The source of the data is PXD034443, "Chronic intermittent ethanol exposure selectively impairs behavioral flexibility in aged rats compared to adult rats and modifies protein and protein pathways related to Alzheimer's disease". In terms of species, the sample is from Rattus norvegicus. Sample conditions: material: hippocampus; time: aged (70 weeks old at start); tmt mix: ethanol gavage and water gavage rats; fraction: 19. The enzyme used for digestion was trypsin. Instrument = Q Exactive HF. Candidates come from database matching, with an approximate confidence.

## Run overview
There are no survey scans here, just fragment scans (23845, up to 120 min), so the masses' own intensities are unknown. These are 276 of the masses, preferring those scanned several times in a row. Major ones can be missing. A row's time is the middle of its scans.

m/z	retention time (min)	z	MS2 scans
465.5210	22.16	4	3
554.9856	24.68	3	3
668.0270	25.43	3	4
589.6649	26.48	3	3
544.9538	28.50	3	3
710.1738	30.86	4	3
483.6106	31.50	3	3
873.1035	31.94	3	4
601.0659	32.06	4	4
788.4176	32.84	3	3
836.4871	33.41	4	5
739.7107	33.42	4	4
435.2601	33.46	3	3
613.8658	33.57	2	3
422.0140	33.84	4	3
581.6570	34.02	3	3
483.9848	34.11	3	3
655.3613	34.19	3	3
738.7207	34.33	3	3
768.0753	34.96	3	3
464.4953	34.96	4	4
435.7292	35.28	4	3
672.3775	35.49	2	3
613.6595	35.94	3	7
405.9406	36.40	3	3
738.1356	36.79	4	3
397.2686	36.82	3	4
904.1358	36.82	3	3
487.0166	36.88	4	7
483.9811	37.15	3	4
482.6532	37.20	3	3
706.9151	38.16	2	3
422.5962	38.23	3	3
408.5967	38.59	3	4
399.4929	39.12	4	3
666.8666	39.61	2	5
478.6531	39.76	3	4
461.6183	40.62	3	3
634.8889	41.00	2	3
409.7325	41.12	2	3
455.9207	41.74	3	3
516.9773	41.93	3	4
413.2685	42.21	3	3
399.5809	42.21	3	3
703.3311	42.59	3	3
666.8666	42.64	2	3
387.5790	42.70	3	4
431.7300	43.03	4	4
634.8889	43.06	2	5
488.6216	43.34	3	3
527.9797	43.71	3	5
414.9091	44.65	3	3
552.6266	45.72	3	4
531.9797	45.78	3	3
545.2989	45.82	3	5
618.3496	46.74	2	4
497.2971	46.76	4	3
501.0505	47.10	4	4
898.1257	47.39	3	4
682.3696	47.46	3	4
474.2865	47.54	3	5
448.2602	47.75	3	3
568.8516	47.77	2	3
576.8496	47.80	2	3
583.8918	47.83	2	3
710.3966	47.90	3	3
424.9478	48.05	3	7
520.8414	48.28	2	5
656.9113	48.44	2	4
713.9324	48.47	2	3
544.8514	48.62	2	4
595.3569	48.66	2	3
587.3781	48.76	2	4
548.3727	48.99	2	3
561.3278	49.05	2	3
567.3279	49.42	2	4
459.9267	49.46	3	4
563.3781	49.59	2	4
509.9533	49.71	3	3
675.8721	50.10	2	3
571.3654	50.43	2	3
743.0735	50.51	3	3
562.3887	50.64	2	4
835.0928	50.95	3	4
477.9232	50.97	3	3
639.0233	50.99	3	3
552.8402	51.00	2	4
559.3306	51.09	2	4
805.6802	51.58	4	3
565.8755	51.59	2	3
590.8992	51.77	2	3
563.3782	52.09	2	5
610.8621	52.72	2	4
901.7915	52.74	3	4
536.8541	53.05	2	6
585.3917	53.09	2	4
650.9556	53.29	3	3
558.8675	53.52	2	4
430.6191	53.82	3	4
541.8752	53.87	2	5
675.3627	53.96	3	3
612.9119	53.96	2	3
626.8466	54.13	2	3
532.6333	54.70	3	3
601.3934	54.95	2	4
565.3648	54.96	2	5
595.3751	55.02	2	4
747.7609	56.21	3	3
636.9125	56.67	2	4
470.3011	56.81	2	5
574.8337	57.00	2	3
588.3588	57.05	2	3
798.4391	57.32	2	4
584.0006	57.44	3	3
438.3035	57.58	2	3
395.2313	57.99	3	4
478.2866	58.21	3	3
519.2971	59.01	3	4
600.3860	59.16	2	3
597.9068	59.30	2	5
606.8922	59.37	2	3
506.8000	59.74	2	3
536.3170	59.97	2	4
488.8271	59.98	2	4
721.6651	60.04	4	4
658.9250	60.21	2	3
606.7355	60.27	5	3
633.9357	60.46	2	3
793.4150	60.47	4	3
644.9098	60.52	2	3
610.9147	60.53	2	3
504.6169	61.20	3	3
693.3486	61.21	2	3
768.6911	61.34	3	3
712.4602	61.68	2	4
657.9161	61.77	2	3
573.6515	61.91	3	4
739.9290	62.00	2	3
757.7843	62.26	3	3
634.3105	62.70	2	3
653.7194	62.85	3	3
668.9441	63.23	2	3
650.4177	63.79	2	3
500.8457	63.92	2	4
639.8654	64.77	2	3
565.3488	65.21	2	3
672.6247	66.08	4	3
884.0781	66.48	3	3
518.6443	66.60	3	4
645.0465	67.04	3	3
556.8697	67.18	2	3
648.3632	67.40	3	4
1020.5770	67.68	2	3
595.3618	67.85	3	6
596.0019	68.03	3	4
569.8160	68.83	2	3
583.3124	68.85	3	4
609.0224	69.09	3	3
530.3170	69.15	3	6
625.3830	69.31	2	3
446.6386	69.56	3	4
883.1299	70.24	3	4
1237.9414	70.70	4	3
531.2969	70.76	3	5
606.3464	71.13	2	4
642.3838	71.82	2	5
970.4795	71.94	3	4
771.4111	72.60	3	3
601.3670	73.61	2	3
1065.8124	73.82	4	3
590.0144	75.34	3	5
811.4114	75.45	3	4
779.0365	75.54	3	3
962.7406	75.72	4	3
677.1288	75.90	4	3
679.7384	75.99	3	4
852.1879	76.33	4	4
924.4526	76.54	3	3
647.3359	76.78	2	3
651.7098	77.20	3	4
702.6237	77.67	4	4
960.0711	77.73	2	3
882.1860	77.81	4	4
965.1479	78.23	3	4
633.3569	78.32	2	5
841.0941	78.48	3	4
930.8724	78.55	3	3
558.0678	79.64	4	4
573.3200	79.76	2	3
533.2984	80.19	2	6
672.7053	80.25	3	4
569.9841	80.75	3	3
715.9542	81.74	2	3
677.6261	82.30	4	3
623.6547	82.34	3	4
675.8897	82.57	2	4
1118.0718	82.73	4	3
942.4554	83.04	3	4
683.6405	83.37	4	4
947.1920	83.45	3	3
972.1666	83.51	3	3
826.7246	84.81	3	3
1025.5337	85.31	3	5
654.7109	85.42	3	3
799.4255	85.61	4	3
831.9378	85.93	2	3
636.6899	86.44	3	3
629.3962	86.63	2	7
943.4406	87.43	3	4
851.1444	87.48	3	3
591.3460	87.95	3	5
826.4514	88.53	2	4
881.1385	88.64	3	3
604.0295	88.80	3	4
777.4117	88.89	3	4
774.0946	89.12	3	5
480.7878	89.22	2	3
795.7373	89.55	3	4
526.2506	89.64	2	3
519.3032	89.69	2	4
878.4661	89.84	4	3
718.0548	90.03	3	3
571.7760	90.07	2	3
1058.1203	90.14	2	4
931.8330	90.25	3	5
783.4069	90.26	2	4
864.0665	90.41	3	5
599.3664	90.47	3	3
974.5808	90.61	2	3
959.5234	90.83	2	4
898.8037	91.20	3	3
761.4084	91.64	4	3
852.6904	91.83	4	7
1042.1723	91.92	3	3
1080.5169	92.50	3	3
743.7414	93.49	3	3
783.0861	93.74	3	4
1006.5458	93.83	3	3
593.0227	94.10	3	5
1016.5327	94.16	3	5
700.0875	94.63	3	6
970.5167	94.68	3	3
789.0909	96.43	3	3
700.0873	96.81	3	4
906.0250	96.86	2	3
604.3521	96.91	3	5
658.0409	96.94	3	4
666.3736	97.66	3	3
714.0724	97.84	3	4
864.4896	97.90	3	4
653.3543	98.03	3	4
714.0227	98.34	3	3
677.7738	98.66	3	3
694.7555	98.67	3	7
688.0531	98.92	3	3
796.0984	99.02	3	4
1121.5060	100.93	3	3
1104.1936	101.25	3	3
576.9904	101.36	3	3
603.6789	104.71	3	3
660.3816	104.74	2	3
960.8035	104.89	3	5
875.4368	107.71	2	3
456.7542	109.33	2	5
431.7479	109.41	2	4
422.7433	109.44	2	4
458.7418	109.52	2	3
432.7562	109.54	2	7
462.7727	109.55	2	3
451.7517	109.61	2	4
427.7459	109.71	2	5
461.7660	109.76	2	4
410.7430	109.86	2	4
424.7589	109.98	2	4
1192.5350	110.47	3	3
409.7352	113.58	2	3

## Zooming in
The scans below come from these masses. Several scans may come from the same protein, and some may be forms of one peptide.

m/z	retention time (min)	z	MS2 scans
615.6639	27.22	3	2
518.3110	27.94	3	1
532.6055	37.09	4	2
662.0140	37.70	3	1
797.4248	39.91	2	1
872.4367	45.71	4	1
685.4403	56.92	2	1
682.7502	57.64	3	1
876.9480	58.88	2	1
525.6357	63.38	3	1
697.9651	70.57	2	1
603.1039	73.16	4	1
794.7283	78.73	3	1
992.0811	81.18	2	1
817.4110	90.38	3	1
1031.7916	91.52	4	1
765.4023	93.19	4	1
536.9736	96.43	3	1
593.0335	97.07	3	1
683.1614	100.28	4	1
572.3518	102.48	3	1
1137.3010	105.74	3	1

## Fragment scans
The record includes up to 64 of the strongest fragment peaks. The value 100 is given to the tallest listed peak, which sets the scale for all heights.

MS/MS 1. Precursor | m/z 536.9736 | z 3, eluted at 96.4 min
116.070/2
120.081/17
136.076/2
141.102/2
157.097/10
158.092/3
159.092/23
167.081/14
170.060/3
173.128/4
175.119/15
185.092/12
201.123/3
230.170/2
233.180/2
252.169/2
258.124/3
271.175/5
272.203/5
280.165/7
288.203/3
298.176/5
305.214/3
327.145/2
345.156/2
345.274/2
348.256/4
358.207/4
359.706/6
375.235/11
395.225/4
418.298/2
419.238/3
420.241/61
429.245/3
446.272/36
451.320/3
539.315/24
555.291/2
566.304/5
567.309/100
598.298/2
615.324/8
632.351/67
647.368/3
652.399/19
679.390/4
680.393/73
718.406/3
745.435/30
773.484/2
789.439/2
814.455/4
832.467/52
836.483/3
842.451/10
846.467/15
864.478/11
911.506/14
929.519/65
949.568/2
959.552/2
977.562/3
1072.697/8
Call: [+304.2071]-DFLPSLWASIR (prob. 0.99)
Source protein: MMS19 nucleotide excision repair protein (Mms19, M0R6T4)
Fragment annotation:
imm. F 120.081
PS-28 internal 157.097
y1-17 158.092
imm. W 159.092
PS-18 internal 167.081
SL-28 internal 173.128
y1 175.119
PS internal 185.092
SL internal 201.123
WA internal 258.124
y2-17 271.175
LPS-18 internal 280.165
y2 288.203
LPS internal 298.176
whole tag 305.214
WAS-18 internal 327.145
WAS internal 345.156
y3-17 358.207
y3 375.235
b1 420.241
y4-17 429.245
y4 446.272
a2 539.315
PSLWA internal 555.291
b2 567.309
y5-17 615.324
y5 632.351
a3 652.399
b3 680.393
y6 745.435
y7-18 814.455
y7 832.467
a5 836.483
b5-18 846.467
b5 864.478
y8-18 911.506
y8 929.519
a6 949.568
b6-18 959.552
b6 977.562

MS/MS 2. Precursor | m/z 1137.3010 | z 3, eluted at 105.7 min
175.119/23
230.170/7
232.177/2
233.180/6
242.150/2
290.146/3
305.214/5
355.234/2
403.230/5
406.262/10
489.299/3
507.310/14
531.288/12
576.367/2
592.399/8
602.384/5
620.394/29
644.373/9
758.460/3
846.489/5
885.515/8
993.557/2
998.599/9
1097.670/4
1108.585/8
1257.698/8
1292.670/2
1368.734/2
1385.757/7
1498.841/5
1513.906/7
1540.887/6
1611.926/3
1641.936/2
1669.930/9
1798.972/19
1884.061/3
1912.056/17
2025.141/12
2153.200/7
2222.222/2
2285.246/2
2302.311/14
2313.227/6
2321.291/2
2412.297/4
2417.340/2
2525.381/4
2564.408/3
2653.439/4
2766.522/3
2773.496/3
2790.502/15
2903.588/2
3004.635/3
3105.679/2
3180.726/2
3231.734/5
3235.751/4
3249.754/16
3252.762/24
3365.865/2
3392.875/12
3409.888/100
Call: [+304.2071]-TTLPEFDK[+304.2071]EELLQC[+57.0215]VLQLIQLDR (prob. 0.99)
Source protein: Branched-chain-amino-acid aminotransferase, cytosolic (Bcat1, P54690)
Fragment annotation:
y1 175.119
LQ internal 242.150
y2 290.146
whole tag 305.214
LLQ internal 355.234
y3 403.230
b1 406.262
b2-18 489.299
b2 507.310
y4 531.288
a3 592.399
b3-18 602.384
b3 620.394
y5 644.373
b5 846.489
y7 885.515
b6 993.557
y8 998.599
y9 1097.670
b7 1108.585
y10 1257.698
y11-17 1368.734
y11 1385.757
y12 1498.841
b8 1540.887
y13 1611.926
a9 1641.936
b9 1669.930
b10 1798.972
a11 1884.061
b11 1912.056
b12 2025.141
b13 2153.200
a14 2285.246
y16 2302.311
b14 2313.227
b15 2412.297
y17 2417.340
b16 2525.381
y18 2564.408
b17 2653.439
b18 2766.522
y20-17 2773.496
y20 2790.502
y21 2903.588
y22 3004.635
b22 3235.751
precursor 3409.888

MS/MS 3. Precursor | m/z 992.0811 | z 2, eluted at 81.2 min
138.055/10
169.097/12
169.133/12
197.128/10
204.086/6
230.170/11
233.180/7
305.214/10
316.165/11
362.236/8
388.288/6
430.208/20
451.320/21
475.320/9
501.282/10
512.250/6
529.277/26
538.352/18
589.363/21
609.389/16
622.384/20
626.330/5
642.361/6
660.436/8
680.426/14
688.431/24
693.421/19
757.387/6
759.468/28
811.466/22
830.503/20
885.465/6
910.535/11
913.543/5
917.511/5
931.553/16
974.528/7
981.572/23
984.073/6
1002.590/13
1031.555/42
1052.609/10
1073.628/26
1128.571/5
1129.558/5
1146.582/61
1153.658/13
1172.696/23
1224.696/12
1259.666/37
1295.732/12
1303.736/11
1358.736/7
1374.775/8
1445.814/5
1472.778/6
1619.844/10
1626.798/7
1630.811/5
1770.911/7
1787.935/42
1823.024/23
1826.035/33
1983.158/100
Call: [+304.2071]-GLNVAATAAVMAASK[+304.2071] (prob. 0.99)
Source protein: Receptor expression-enhancing protein (Reep1, A0A8I6AG42)
Fragment annotation:
whole tag 305.214
b1 362.236
y1 451.320
b2 475.320
y2 538.352
b3 589.363
y3 609.389
a4 660.436
y4 680.426
b4 688.431
b5 759.468
y5 811.466
b6 830.503
y6 910.535
b7-18 913.543
b7 931.553
y7 981.572
b8 1002.590
y8 1052.609
b9 1073.628
y9 1153.658
b10 1172.696
y10 1224.696
y11 1295.732
b11 1303.736
b12 1374.775
b13 1445.814
precursor 1983.158

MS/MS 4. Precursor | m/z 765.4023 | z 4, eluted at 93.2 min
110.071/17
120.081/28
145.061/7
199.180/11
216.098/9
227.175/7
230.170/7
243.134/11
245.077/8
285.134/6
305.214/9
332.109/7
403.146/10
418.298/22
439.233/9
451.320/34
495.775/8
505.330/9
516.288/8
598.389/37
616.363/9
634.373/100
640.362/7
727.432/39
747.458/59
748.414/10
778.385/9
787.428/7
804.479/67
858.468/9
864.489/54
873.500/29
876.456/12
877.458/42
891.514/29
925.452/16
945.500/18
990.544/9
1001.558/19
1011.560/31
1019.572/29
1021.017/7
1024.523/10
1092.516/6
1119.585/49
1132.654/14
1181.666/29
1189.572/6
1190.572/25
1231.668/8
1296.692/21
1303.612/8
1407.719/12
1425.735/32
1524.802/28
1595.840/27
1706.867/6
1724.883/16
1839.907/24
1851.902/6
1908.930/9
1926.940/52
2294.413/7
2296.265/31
Call: [+304.2071]-ISELGSQLSDEAVEDGLFHEFK[+304.2071] (prob. 0.99)
Source protein: RNA-binding protein 15 (Rbm15, M0R3Z8)
Fragment annotation:
imm. H 110.071
imm. F 120.081
GS internal 145.061
SQ internal 216.098
EL internal 243.134
DE internal 245.077
FH internal 285.134
whole tag 305.214
SDE internal 332.109
SDEA internal 403.146
b1 418.298
y1 451.320
b2 505.330
y2 598.389
b3-18 616.363
b3 634.373
y3 727.432
b4 747.458
b5 804.479
y4 864.489
b6-18 873.500
b6 891.514
b7-18 1001.558
y5 1011.560
b7 1019.572
b8 1132.654
y7 1181.666
y8 1296.692
y9-18 1407.719
y9 1425.735
y10 1524.802
y11 1595.840
y12-18 1706.867
y12 1724.883
y13 1839.907
y14-18 1908.930
y14 1926.940

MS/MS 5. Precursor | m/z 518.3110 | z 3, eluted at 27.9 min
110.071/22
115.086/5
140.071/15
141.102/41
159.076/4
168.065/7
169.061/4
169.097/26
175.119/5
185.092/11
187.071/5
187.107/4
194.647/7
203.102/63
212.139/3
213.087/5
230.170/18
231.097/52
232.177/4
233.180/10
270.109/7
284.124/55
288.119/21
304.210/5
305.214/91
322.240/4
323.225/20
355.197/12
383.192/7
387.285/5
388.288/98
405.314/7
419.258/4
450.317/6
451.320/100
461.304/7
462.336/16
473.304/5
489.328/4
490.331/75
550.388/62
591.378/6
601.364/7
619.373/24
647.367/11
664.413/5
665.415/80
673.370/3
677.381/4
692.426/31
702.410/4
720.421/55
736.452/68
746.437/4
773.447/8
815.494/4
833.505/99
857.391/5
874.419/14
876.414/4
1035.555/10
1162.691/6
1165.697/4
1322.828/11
Call: [+304.2071]-SGSIAAPDVK[+304.2071] (prob. 0.30); or [+304.2071]-SGSIAPADVK[+304.2071] (prob. 0.05)
Source protein: Protein YIPF4 (Yipf4, Q5M7T4), if the peptide is right
Fragment annotation, assuming the first:
APD internal 284.124
whole tag 305.214
APDV internal 383.192
y1 451.320
y2 550.388
y3 665.415
a5 692.426
b5-18 702.410
b5 720.421
b6-18 773.447
y5-18 815.494
y5 833.505

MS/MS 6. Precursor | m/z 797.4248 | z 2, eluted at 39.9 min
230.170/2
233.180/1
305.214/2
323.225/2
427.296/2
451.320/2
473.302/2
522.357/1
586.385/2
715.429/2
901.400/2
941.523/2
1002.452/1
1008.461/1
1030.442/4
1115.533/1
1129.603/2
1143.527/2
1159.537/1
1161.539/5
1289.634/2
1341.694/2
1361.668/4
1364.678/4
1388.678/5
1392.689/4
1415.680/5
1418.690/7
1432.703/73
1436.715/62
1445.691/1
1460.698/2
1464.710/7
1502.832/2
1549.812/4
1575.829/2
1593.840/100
Call: [+304.2071]-C[+57.0215]STPEEIK[+304.2071] with a sodium ion in place of a proton (+21.982 Da); the site is not settled (prob. 0.40)
Source protein: Destrin (Dstn, Q7M0E3), if the peptide is right
Fragment annotation:
whole tag 305.214
y1 451.320
y3 715.429
y5 941.523
a6 1002.452
b6 1030.442
a7 1115.533
y7 1129.603
b7 1143.527
precursor 1593.840

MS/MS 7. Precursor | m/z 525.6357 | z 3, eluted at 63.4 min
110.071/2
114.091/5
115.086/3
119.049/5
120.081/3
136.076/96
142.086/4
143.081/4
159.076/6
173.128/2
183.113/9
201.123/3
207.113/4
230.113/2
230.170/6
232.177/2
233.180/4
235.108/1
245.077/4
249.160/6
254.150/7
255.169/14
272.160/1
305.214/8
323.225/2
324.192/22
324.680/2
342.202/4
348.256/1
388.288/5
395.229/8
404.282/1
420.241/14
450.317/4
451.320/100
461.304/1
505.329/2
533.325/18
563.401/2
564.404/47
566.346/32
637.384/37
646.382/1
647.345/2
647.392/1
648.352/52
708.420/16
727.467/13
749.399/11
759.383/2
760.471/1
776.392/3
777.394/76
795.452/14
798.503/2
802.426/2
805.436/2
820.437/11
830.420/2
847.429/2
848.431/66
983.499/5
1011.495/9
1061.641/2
Call: [+304.2071]-DLDEAYLK[+304.2071] (prob. 0.99)
Source protein: Shisa family member 7 (Shisa7, D3ZPJ0)
Fragment annotation:
imm. Y 136.076
AY-28 internal 207.113
AY internal 235.108
DE internal 245.077
whole tag 305.214
b1 420.241
y1 451.320
a2 505.329
b2 533.325
y2 564.404
b3 648.352
y3 727.467
a4 749.399
b4-18 759.383
b4 777.394
y4 798.503
a5 820.437
b5-18 830.420
b5 848.431
a6 983.499
b6 1011.495

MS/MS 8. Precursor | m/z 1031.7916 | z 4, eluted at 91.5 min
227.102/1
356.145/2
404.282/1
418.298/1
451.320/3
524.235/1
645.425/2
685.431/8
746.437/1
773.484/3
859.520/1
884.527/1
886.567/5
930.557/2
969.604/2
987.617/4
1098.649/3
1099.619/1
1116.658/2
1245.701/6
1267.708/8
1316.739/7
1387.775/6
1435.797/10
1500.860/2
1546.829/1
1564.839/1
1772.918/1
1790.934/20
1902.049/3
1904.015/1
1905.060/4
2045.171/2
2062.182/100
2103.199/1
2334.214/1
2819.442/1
Call: [+304.2071]-VLQQLTEEAALDEASGFNIPEEPAPASQAQPHK[+304.2071] (prob. 0.99)
Source protein: Zinc finger FYVE-type containing 19 (Zfyve19, A0A8I6GL48)
Fragment annotation:
PE internal 227.102
PEE internal 356.145
b1 404.282
y1 451.320
PEEPA internal 524.235
b3 645.425
y3 685.431
b4 773.484
y5 884.527
b5 886.567
b6-18 969.604
b6 987.617
b7-18 1098.649
y7 1099.619
b7 1116.658
b8 1245.701
y9 1267.708
b9 1316.739
b10 1387.775
y11 1435.797
b11 1500.860
y12-18 1546.829
y12 1564.839
y14-18 1772.918
y14 1790.934
y15 1904.015
b19 2334.214

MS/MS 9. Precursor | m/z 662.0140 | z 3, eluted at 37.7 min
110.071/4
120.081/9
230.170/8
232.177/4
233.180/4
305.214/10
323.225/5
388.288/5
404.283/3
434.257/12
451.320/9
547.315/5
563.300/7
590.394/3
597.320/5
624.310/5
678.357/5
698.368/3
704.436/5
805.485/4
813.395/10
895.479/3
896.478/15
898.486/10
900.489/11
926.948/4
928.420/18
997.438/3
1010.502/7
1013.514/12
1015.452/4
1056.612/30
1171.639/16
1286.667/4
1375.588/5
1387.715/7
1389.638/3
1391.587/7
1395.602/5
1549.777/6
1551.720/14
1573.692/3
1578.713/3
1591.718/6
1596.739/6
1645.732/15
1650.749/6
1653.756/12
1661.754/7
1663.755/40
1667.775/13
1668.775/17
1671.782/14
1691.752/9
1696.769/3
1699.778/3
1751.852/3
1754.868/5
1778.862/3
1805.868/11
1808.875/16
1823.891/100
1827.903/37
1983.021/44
Call: [+304.2071]-EYTDDSFTNRK[+304.2071] (prob. 0.99)
Source protein: Ceruloplasmin (Cp, P13635)
Fragment annotation:
imm. F 120.081
whole tag 305.214
b1 434.257
y1 451.320
y2-17 590.394
b2 597.320
b3 698.368
y3-17 704.436
y4-17 805.485
b4 813.395
b5 928.420
b6-18 997.438
b6 1015.452
y6 1056.612
y7 1171.639
y8 1286.667
y9 1387.715

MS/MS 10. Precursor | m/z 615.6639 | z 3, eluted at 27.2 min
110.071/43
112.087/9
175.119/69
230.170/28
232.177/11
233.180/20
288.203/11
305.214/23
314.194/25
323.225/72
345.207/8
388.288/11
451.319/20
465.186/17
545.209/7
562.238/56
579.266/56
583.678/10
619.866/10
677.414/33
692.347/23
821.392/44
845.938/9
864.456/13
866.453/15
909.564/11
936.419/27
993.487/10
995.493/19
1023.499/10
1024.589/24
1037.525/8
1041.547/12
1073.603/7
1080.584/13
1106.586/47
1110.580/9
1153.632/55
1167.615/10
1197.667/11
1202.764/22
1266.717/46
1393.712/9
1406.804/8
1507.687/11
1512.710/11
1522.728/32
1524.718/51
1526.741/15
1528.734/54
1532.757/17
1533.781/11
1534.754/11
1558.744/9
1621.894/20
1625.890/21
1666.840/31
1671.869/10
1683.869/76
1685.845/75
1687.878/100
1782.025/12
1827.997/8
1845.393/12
Call: [+304.2071]-GK[+304.2071]DDEIPC[+47.9847]RR (prob. 0.90)
Source protein: Disks large-associated protein 1 (Dlgap1, P97836)
Fragment annotation:
imm. R-17 112.087
y1 175.119
whole tag 305.214
y2-17 314.194
y3-17 465.186
y4-17 562.238
y4 579.266
y5 692.347
y6 821.392
b3 909.564
y7 936.419
b4 1024.589
b5 1153.632
b6 1266.717

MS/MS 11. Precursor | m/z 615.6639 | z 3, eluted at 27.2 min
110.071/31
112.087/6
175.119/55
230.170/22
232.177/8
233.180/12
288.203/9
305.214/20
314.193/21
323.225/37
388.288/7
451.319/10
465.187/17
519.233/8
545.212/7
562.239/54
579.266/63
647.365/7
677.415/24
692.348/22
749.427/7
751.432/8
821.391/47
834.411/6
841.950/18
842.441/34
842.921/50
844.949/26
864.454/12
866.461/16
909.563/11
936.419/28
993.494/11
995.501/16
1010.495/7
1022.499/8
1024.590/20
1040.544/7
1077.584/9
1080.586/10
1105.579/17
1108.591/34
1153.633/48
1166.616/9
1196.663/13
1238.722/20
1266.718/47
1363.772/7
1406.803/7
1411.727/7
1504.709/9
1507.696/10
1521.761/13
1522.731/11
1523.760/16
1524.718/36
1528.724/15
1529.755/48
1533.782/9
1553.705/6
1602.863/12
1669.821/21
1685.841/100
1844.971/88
The same precursor as scan 10 and at about the same time. Recurring here: scan 10's b4, b5, b6, y1, y4, y5, y6 and y7.
Call: [+304.2071]-GK[+304.2071]DDEIPC[+47.9847]RR (prob. 0.90)
Source protein: Disks large-associated protein 1 (Dlgap1, P97836)
Fragment annotation:
imm. R-17 112.087
y1 175.119
whole tag 305.214
y2-17 314.193
y3-17 465.187
y4-17 562.239
y4 579.266
y5 692.348
y6 821.391
b3 909.563
y7 936.419
b4 1024.590
b5 1153.633
a6 1238.722
b6 1266.718
b7 1363.772
precursor 1844.971

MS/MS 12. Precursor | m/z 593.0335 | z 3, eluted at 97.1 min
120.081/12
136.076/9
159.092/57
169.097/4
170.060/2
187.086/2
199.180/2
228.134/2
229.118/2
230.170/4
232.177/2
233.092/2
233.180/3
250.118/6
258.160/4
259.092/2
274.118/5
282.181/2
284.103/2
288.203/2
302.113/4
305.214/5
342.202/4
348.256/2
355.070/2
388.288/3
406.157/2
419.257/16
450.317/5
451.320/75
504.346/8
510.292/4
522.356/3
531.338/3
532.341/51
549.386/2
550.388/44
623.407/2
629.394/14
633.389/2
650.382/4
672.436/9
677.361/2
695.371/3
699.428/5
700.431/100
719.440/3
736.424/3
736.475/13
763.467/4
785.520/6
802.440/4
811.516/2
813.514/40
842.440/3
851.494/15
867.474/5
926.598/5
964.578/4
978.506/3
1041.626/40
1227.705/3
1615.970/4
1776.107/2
Call: [+304.2071]-NLPAILDWVK[+304.2071] (prob. 0.99)
Source protein: Phosphatidylinositol-specific phospholipase C, X domain containing 2 (Plcxd2, A0ABK0LE24)
Fragment annotation:
imm. W 159.092
PA internal 169.097
LD internal 229.118
DW-28 internal 274.118
LPA internal 282.181
DW internal 302.113
whole tag 305.214
ILD internal 342.202
b1 419.257
y1 451.320
a2 504.346
PAILD internal 510.292
b2 532.341
y2 550.388
b3 629.394
a4 672.436
b4 700.431
y3-17 719.440
a5 785.520
b5 813.514
y4 851.494
b6 926.598
y5 964.578
b7 1041.626
b8 1227.705

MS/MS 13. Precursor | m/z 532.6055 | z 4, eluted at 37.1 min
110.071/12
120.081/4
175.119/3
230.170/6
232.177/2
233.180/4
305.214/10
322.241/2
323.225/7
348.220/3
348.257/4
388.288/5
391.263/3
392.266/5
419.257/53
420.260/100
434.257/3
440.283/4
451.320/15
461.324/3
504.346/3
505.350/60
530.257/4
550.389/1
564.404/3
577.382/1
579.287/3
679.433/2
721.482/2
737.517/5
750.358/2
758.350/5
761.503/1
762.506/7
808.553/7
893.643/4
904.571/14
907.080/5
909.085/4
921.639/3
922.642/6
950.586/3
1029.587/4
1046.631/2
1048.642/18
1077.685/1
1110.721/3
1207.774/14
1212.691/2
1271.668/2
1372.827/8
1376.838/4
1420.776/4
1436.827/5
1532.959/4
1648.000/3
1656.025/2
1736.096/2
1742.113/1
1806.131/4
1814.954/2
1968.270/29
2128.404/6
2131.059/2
Call: [+304.2071]-K[+304.2071]ALPPEK[+304.2071]K[+304.2071] (prob. 0.90)
Source protein: Heterogeneous nuclear ribonucleoprotein U (Hnrnpu, Q6IMY8)
Fragment annotation:
whole tag 305.214
y1 451.320
b3^2 461.324
b1 737.517
b2 808.553
a3 893.643
b3 921.639

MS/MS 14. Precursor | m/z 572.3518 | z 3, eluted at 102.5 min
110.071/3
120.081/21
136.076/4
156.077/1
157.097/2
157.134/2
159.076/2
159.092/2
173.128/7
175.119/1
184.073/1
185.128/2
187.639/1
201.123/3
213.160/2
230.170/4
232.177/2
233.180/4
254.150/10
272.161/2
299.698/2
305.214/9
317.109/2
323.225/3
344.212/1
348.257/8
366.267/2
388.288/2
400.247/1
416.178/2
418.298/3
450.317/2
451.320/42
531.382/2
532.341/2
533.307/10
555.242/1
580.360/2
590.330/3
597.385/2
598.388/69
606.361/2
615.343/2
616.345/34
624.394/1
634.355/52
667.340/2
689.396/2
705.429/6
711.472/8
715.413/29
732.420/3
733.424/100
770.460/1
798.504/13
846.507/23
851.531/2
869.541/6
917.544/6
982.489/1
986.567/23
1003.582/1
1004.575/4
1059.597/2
Call: [+304.2071]-PMTVLASLFK[+304.2071] (prob. 0.99)
Source protein: CCA tRNA nucleotidyltransferase 1, mitochondrial (Trnt1, Q4VBH2)
Fragment annotation:
imm. F 120.081
LA-28 internal 157.134
AS internal 159.076
TV-28 internal 173.128
LA internal 185.128
TV internal 201.123
VL internal 213.160
LAS-18 internal 254.150
LAS internal 272.161
y2^2 299.698
whole tag 305.214
y1 451.320
y7-18^2 532.341
b2 533.307
y2 598.388
a3 606.361
b3-18 616.345
b3 634.355
a4 705.429
y3 711.472
b4-18 715.413
b4 733.424
y4 798.504
b5 846.507
y5-18 851.531
y5 869.541
b6 917.544
b7-18 986.567
b7 1004.575

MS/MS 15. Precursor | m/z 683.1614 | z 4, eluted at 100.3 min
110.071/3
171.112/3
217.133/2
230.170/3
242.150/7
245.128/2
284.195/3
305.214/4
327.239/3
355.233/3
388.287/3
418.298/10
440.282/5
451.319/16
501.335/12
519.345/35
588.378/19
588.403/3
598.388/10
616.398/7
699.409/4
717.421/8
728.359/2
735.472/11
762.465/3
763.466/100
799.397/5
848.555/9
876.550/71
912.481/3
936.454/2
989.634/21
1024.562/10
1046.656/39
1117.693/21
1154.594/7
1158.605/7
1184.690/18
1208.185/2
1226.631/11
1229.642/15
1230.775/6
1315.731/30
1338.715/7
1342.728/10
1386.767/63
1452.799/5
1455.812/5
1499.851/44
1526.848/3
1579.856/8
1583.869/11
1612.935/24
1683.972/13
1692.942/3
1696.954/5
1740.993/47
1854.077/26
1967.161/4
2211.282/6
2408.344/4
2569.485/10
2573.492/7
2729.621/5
Call: unassigned

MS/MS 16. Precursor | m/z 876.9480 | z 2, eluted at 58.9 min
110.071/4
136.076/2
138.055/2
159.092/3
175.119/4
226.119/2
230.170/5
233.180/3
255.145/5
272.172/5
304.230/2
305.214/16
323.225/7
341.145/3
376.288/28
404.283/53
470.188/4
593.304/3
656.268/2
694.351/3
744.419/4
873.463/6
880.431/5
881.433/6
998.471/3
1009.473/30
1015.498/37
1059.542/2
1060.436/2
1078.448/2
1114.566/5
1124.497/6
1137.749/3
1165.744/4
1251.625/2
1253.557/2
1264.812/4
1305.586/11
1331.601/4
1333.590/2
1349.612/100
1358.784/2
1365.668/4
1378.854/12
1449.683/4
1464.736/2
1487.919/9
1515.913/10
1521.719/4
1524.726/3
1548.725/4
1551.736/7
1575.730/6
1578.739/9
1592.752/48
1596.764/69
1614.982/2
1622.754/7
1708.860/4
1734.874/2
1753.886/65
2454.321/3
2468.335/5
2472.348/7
Call: [+304.2071]-VPQDEWTGYTPR (prob. 0.99)
Source protein: Disks large-associated protein 1 (Dlgap1, P97836)
Fragment annotation:
imm. Y 136.076
imm. W 159.092
y1 175.119
y2-17 255.145
y2 272.172
whole tag 305.214
PQD internal 341.145
a1 376.288
b1 404.283
PQDE internal 470.188
y5 593.304
PQDEW internal 656.268
y6 694.351
b4 744.419
b5 873.463
y7 880.431
y8 1009.473
b6 1059.542
y9 1124.497
y11-18 1331.601
y11 1349.612

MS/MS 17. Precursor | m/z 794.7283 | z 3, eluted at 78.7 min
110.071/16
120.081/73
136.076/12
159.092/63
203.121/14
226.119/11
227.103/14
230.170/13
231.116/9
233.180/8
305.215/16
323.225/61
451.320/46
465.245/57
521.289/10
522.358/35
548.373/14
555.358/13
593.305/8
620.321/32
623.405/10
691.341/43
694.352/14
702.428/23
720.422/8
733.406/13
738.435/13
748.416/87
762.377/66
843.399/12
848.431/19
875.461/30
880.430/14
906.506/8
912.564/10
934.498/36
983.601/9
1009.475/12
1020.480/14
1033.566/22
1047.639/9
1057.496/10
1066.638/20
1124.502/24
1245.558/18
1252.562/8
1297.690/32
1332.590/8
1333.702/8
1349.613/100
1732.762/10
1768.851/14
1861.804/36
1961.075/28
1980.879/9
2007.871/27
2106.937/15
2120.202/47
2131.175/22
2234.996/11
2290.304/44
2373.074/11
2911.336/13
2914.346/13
Compared with scan 16, this peptide measures about 629.28 Da heavier. Shared peaks include that scan's y5, y6, y7, y8, y9 and y11. Moved by the same mass: that scan's b1 to 1033.566 (b6 here).
Call: [+304.2071]-TDQVWVPQDEWTGYTPR (prob. 0.99)
Source protein: a variant or close relative of Disks large-associated protein 1 (Dlgap1, P97836)
Fragment annotation:
imm. Y 136.076
imm. W 159.092
whole tag 305.215
b2 521.289
y5 593.305
y6 694.352
a4 720.422
b4 748.416
y7 880.430
a5 906.506
b5 934.498
y8 1009.475
b6 1033.566
y9 1124.502
y10 1252.562
y11-17 1332.590
y11 1349.613

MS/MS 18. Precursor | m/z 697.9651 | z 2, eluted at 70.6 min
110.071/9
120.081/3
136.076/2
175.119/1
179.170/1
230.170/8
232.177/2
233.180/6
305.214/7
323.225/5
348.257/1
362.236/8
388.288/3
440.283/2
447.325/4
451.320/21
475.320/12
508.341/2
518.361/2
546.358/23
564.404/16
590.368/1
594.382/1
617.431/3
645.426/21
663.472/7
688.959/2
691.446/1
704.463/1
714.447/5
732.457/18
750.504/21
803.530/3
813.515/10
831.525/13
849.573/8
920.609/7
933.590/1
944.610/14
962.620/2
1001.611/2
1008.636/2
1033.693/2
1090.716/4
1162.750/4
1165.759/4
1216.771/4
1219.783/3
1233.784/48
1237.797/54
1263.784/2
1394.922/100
Call: [+304.2071]-GLAVSVLK[+304.2071] (prob. 0.99)
Source protein: MMS19 nucleotide excision repair protein (Mms19, M0R6T4)
Fragment annotation:
whole tag 305.214
b1 362.236
a2 447.325
y1 451.320
b2 475.320
y7-18^2 508.341
a3 518.361
b3 546.358
y2 564.404
a4 617.431
b4 645.426
y3 663.472
precursor-18^2 688.959
a5 704.463
b5-18 714.447
b5 732.457
y4 750.504
a6 803.530
b6-18 813.515
b6 831.525
y5 849.573
y6 920.609
b7 944.610
y7 1033.693
precursor 1394.922

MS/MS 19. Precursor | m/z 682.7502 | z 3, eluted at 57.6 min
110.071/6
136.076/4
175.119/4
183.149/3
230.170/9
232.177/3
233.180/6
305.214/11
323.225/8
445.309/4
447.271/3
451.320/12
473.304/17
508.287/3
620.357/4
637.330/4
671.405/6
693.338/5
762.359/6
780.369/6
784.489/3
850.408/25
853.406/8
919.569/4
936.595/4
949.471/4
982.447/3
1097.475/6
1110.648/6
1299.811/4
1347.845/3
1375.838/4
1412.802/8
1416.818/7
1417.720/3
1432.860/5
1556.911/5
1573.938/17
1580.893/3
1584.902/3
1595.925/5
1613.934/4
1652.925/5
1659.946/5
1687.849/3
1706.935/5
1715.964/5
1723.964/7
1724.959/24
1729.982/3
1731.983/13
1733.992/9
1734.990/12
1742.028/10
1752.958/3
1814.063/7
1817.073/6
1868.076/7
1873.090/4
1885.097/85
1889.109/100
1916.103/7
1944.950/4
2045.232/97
Call: [+304.2071]-PAPPLRPSAALGYK[+304.2071] (prob. 0.80)
Source protein: Rho guanine nucleotide exchange factor 6 (Arhgef6, Q5XXR3), if the peptide is right
Fragment annotation:
imm. Y 136.076
whole tag 305.214
a2 445.309
y1 451.320
b2 473.304
y3 671.405
y4 784.489
b6-17 919.569
b6 936.595
y8 1110.648
a11 1347.845
b11 1375.838
b12 1432.860
y12-17 1556.911
y12 1573.938
b13 1595.925

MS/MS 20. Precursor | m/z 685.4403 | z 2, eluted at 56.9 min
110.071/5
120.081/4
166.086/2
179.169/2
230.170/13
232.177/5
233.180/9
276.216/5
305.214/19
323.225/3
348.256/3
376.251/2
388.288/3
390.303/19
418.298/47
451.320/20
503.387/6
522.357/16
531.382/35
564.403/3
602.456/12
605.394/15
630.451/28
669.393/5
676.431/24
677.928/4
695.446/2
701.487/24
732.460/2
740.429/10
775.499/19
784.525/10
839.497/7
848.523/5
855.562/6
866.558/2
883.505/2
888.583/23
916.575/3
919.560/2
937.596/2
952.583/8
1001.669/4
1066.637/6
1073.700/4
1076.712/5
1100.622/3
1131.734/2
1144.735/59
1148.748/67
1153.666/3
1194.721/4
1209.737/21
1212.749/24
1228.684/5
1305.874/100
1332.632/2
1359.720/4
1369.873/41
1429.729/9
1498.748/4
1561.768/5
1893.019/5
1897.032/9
Call: [+304.2071]-IIVAM[+15.9949]AK[+304.2071] (prob. 0.99)
Source protein: Enoyl-CoA hydratase, mitochondrial (Echs1, P14604)
Fragment annotation:
whole tag 305.214
a1 390.303
b1 418.298
y1 451.320
a2 503.387
y2 522.357
b2 531.382
a3 602.456
y3-64 605.394
b3 630.451
y3 669.393
precursor-18^2 676.431
b4 701.487
y4 740.429
y5-64 775.499
b5-64 784.525
y5 839.497
b5 848.523
b6-64 855.562
y6-64 888.583
b6 919.560
y6 952.583
precursor 1369.873

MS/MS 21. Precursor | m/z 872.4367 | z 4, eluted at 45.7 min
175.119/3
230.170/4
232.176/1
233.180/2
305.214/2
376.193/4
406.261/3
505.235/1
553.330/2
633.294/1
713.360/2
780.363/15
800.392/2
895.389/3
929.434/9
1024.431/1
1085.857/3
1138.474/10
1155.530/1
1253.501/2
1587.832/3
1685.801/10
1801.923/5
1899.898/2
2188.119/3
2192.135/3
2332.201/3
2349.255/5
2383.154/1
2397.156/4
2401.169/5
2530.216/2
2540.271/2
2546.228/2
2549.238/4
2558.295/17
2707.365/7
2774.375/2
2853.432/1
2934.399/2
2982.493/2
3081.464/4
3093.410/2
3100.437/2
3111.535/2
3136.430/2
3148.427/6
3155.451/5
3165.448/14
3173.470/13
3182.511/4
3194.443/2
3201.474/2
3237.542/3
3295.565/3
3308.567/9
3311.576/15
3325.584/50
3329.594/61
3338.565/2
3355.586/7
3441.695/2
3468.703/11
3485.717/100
Call: [+304.2071]-TFC[+57.0215]SEPEK[+304.2071]VDK[+304.2071]DNEDFQESNR (prob. 0.99)
Source protein: Ceruloplasmin (Cp, P13635)
Fragment annotation:
y1 175.119
whole tag 305.214
y3 376.193
b1 406.261
y4 505.235
b2 553.330
y5 633.294
b3 713.360
y6 780.363
b4 800.392
y7 895.389
b5 929.434
y8 1024.431
y9 1138.474
b7 1155.530
y10 1253.501
b8 1587.832
y11 1685.801
b10 1801.923
y13 1899.898
y14 2332.201
b12 2349.255
y16-18 2540.271
y16 2558.295
b15 2707.365
y18 2774.375
y19 2934.399
b17 2982.493
y20 3081.464
b18 3111.535
b20-17 3295.565

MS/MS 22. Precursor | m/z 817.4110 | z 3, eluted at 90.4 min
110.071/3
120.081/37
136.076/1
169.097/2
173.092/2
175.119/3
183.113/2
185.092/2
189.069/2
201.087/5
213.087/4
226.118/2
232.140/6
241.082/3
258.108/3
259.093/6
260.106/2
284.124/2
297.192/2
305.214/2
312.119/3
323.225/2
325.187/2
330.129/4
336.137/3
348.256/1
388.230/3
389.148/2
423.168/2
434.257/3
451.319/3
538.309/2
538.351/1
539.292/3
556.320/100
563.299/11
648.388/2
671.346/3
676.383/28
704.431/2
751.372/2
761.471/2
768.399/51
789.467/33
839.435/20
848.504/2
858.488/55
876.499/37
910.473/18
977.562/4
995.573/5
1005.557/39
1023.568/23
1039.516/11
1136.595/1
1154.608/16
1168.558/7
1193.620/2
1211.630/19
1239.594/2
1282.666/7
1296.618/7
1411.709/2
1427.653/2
Call: [+304.2071]-EELLSFMGAEEAAPDPAGVGR (prob. 0.99)
Source protein: SH2B adapter protein 1 (Sh2b1, Q62985)
Fragment annotation:
imm. F 120.081
AP internal 169.097
AE-28 internal 173.092
y1 175.119
PD-28 internal 185.092
MG internal 189.069
AE internal 201.087
PD internal 213.087
PAG internal 226.118
y2 232.140
EE-18 internal 241.082
GAE internal 258.108
EE internal 259.093
MGA internal 260.106
APD internal 284.124
whole tag 305.214
AEE-18 internal 312.119
PAGV internal 325.187
AEE internal 330.129
FMG internal 336.137
y4 388.230
MGAE internal 389.148
SFMG internal 423.168
b1 434.257
y6-17 539.292
y6 556.320
b2 563.299
a3 648.388
y7 671.346
b3 676.383
y8-17 751.372
a4 761.471
y8 768.399
b4 789.467
y9 839.435
a5 848.504
b5-18 858.488
b5 876.499
y10 910.473
a6 995.573
b6-18 1005.557
b6 1023.568
y11 1039.516
b7-18 1136.595
b7 1154.608
y12 1168.558
b8-18 1193.620
b8 1211.630
y13 1239.594
b9 1282.666
y14 1296.618
b10 1411.709
y15 1427.653

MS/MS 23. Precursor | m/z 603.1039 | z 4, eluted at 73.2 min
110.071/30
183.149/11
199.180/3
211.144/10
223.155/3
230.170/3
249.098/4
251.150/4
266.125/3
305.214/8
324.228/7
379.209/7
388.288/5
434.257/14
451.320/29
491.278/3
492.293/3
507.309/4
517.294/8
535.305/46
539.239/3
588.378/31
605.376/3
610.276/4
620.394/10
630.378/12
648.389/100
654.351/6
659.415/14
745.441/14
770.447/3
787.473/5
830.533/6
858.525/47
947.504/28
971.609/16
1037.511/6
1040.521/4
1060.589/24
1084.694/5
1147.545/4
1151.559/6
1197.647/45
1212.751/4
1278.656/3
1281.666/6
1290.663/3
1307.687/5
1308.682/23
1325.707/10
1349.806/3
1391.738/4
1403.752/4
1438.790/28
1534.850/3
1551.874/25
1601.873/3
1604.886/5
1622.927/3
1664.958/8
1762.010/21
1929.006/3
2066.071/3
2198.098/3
Call: [+304.2071]-ETLPLLLQHLC[+57.0215]QAHK[+304.2071] (prob. 0.99)
Source protein: MMS19 nucleotide excision repair protein (Mms19, M0R6T4)
Fragment annotation:
imm. H 110.071
LP-28 internal 183.149
LP internal 211.144
HL-28 internal 223.155
HL internal 251.150
QH internal 266.125
whole tag 305.214
LPL internal 324.228
LQH internal 379.209
b1 434.257
y1 451.320
LLQH internal 492.293
a2 507.309
b2-18 517.294
b2 535.305
QHLC[+57.0215] internal 539.239
y2 588.378
a3 620.394
b3-18 630.378
b3 648.389
y3 659.415
b4 745.441
y4-17 770.447
y4 787.473
a5 830.533
b5 858.525
y5 947.504
b6 971.609
y6 1060.589
b7 1084.694
y7 1197.647
b8 1212.751
y8-17 1308.682
y8 1325.707
b9 1349.806
y9 1438.790
y10-17 1534.850
y10 1551.874
b11 1622.927
y11 1664.958
y12 1762.010

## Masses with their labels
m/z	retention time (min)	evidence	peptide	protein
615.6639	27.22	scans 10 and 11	[+304.2071]-GK[+304.2071]DDEIPC[+47.9847]RR	Dlgap1
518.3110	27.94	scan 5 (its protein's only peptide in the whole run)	[+304.2071]-SGSIAAPDVK[+304.2071] (only a guess)	Yipf4, if the peptide is right (rests on one peptide)
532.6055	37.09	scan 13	[+304.2071]-K[+304.2071]ALPPEK[+304.2071]K[+304.2071]	Hnrnpu
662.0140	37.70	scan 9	[+304.2071]-EYTDDSFTNRK[+304.2071]	Cp
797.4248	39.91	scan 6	[+304.2071]-C[+57.0215]STPEEIK[+304.2071] and a sodium ion in place of a proton (+21.982 Da), position not fixed by the fragments (only a guess)	Dstn, if the peptide is right
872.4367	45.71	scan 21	[+304.2071]-TFC[+57.0215]SEPEK[+304.2071]VDK[+304.2071]DNEDFQESNR	Cp
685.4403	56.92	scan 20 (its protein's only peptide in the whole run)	[+304.2071]-IIVAM[+15.9949]AK[+304.2071]	Echs1 (rests on one peptide)
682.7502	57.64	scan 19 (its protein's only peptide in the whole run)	[+304.2071]-PAPPLRPSAALGYK[+304.2071] (uncertain)	Arhgef6, if the peptide is right (rests on one peptide)
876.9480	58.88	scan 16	[+304.2071]-VPQDEWTGYTPR	Dlgap1
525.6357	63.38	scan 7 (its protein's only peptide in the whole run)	[+304.2071]-DLDEAYLK[+304.2071]	Shisa7 (rests on one peptide)
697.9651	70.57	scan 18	[+304.2071]-GLAVSVLK[+304.2071]	Mms19
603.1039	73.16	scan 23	[+304.2071]-ETLPLLLQHLC[+57.0215]QAHK[+304.2071]	Mms19
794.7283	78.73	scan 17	[+304.2071]-TDQVWVPQDEWTGYTPR	a variant or close relative of Dlgap1
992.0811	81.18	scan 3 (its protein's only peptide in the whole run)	[+304.2071]-GLNVAATAAVMAASK[+304.2071]	Reep1 (rests on one peptide)
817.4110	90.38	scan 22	[+304.2071]-EELLSFMGAEEAAPDPAGVGR	Sh2b1
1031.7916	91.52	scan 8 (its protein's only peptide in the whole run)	[+304.2071]-VLQQLTEEAALDEASGFNIPEEPAPASQAQPHK[+304.2071]	Zfyve19 (rests on one peptide)
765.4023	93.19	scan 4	[+304.2071]-ISELGSQLSDEAVEDGLFHEFK[+304.2071]	Rbm15
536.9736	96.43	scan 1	[+304.2071]-DFLPSLWASIR	Mms19
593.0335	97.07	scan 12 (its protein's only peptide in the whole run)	[+304.2071]-NLPAILDWVK[+304.2071]	Plcxd2 (rests on one peptide)
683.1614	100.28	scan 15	not assigned	-
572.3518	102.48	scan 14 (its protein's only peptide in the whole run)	[+304.2071]-PMTVLASLFK[+304.2071]	Trnt1 (rests on one peptide)
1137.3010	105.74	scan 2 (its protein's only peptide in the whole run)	[+304.2071]-TTLPEFDK[+304.2071]EELLQC[+57.0215]VLQLIQLDR	Bcat1 (rests on one peptide)

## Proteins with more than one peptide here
- Scans 1, 18 and 23: 3 peptides of MMS19 nucleotide excision repair protein (Mms19, M0R6T4). These scans cover residues 126-133, 297-307 and 572-586 of its 1031 residues.
- Scans 9 and 21: 2 peptides of Ceruloplasmin (Cp, P13635). These scans cover residues 237-257 and 426-436 of its 1059 residues.
- Scans 10, 11, 16 and 17: 3 peptides of Disks large-associated protein 1 (Dlgap1, P97836) or of its close relatives.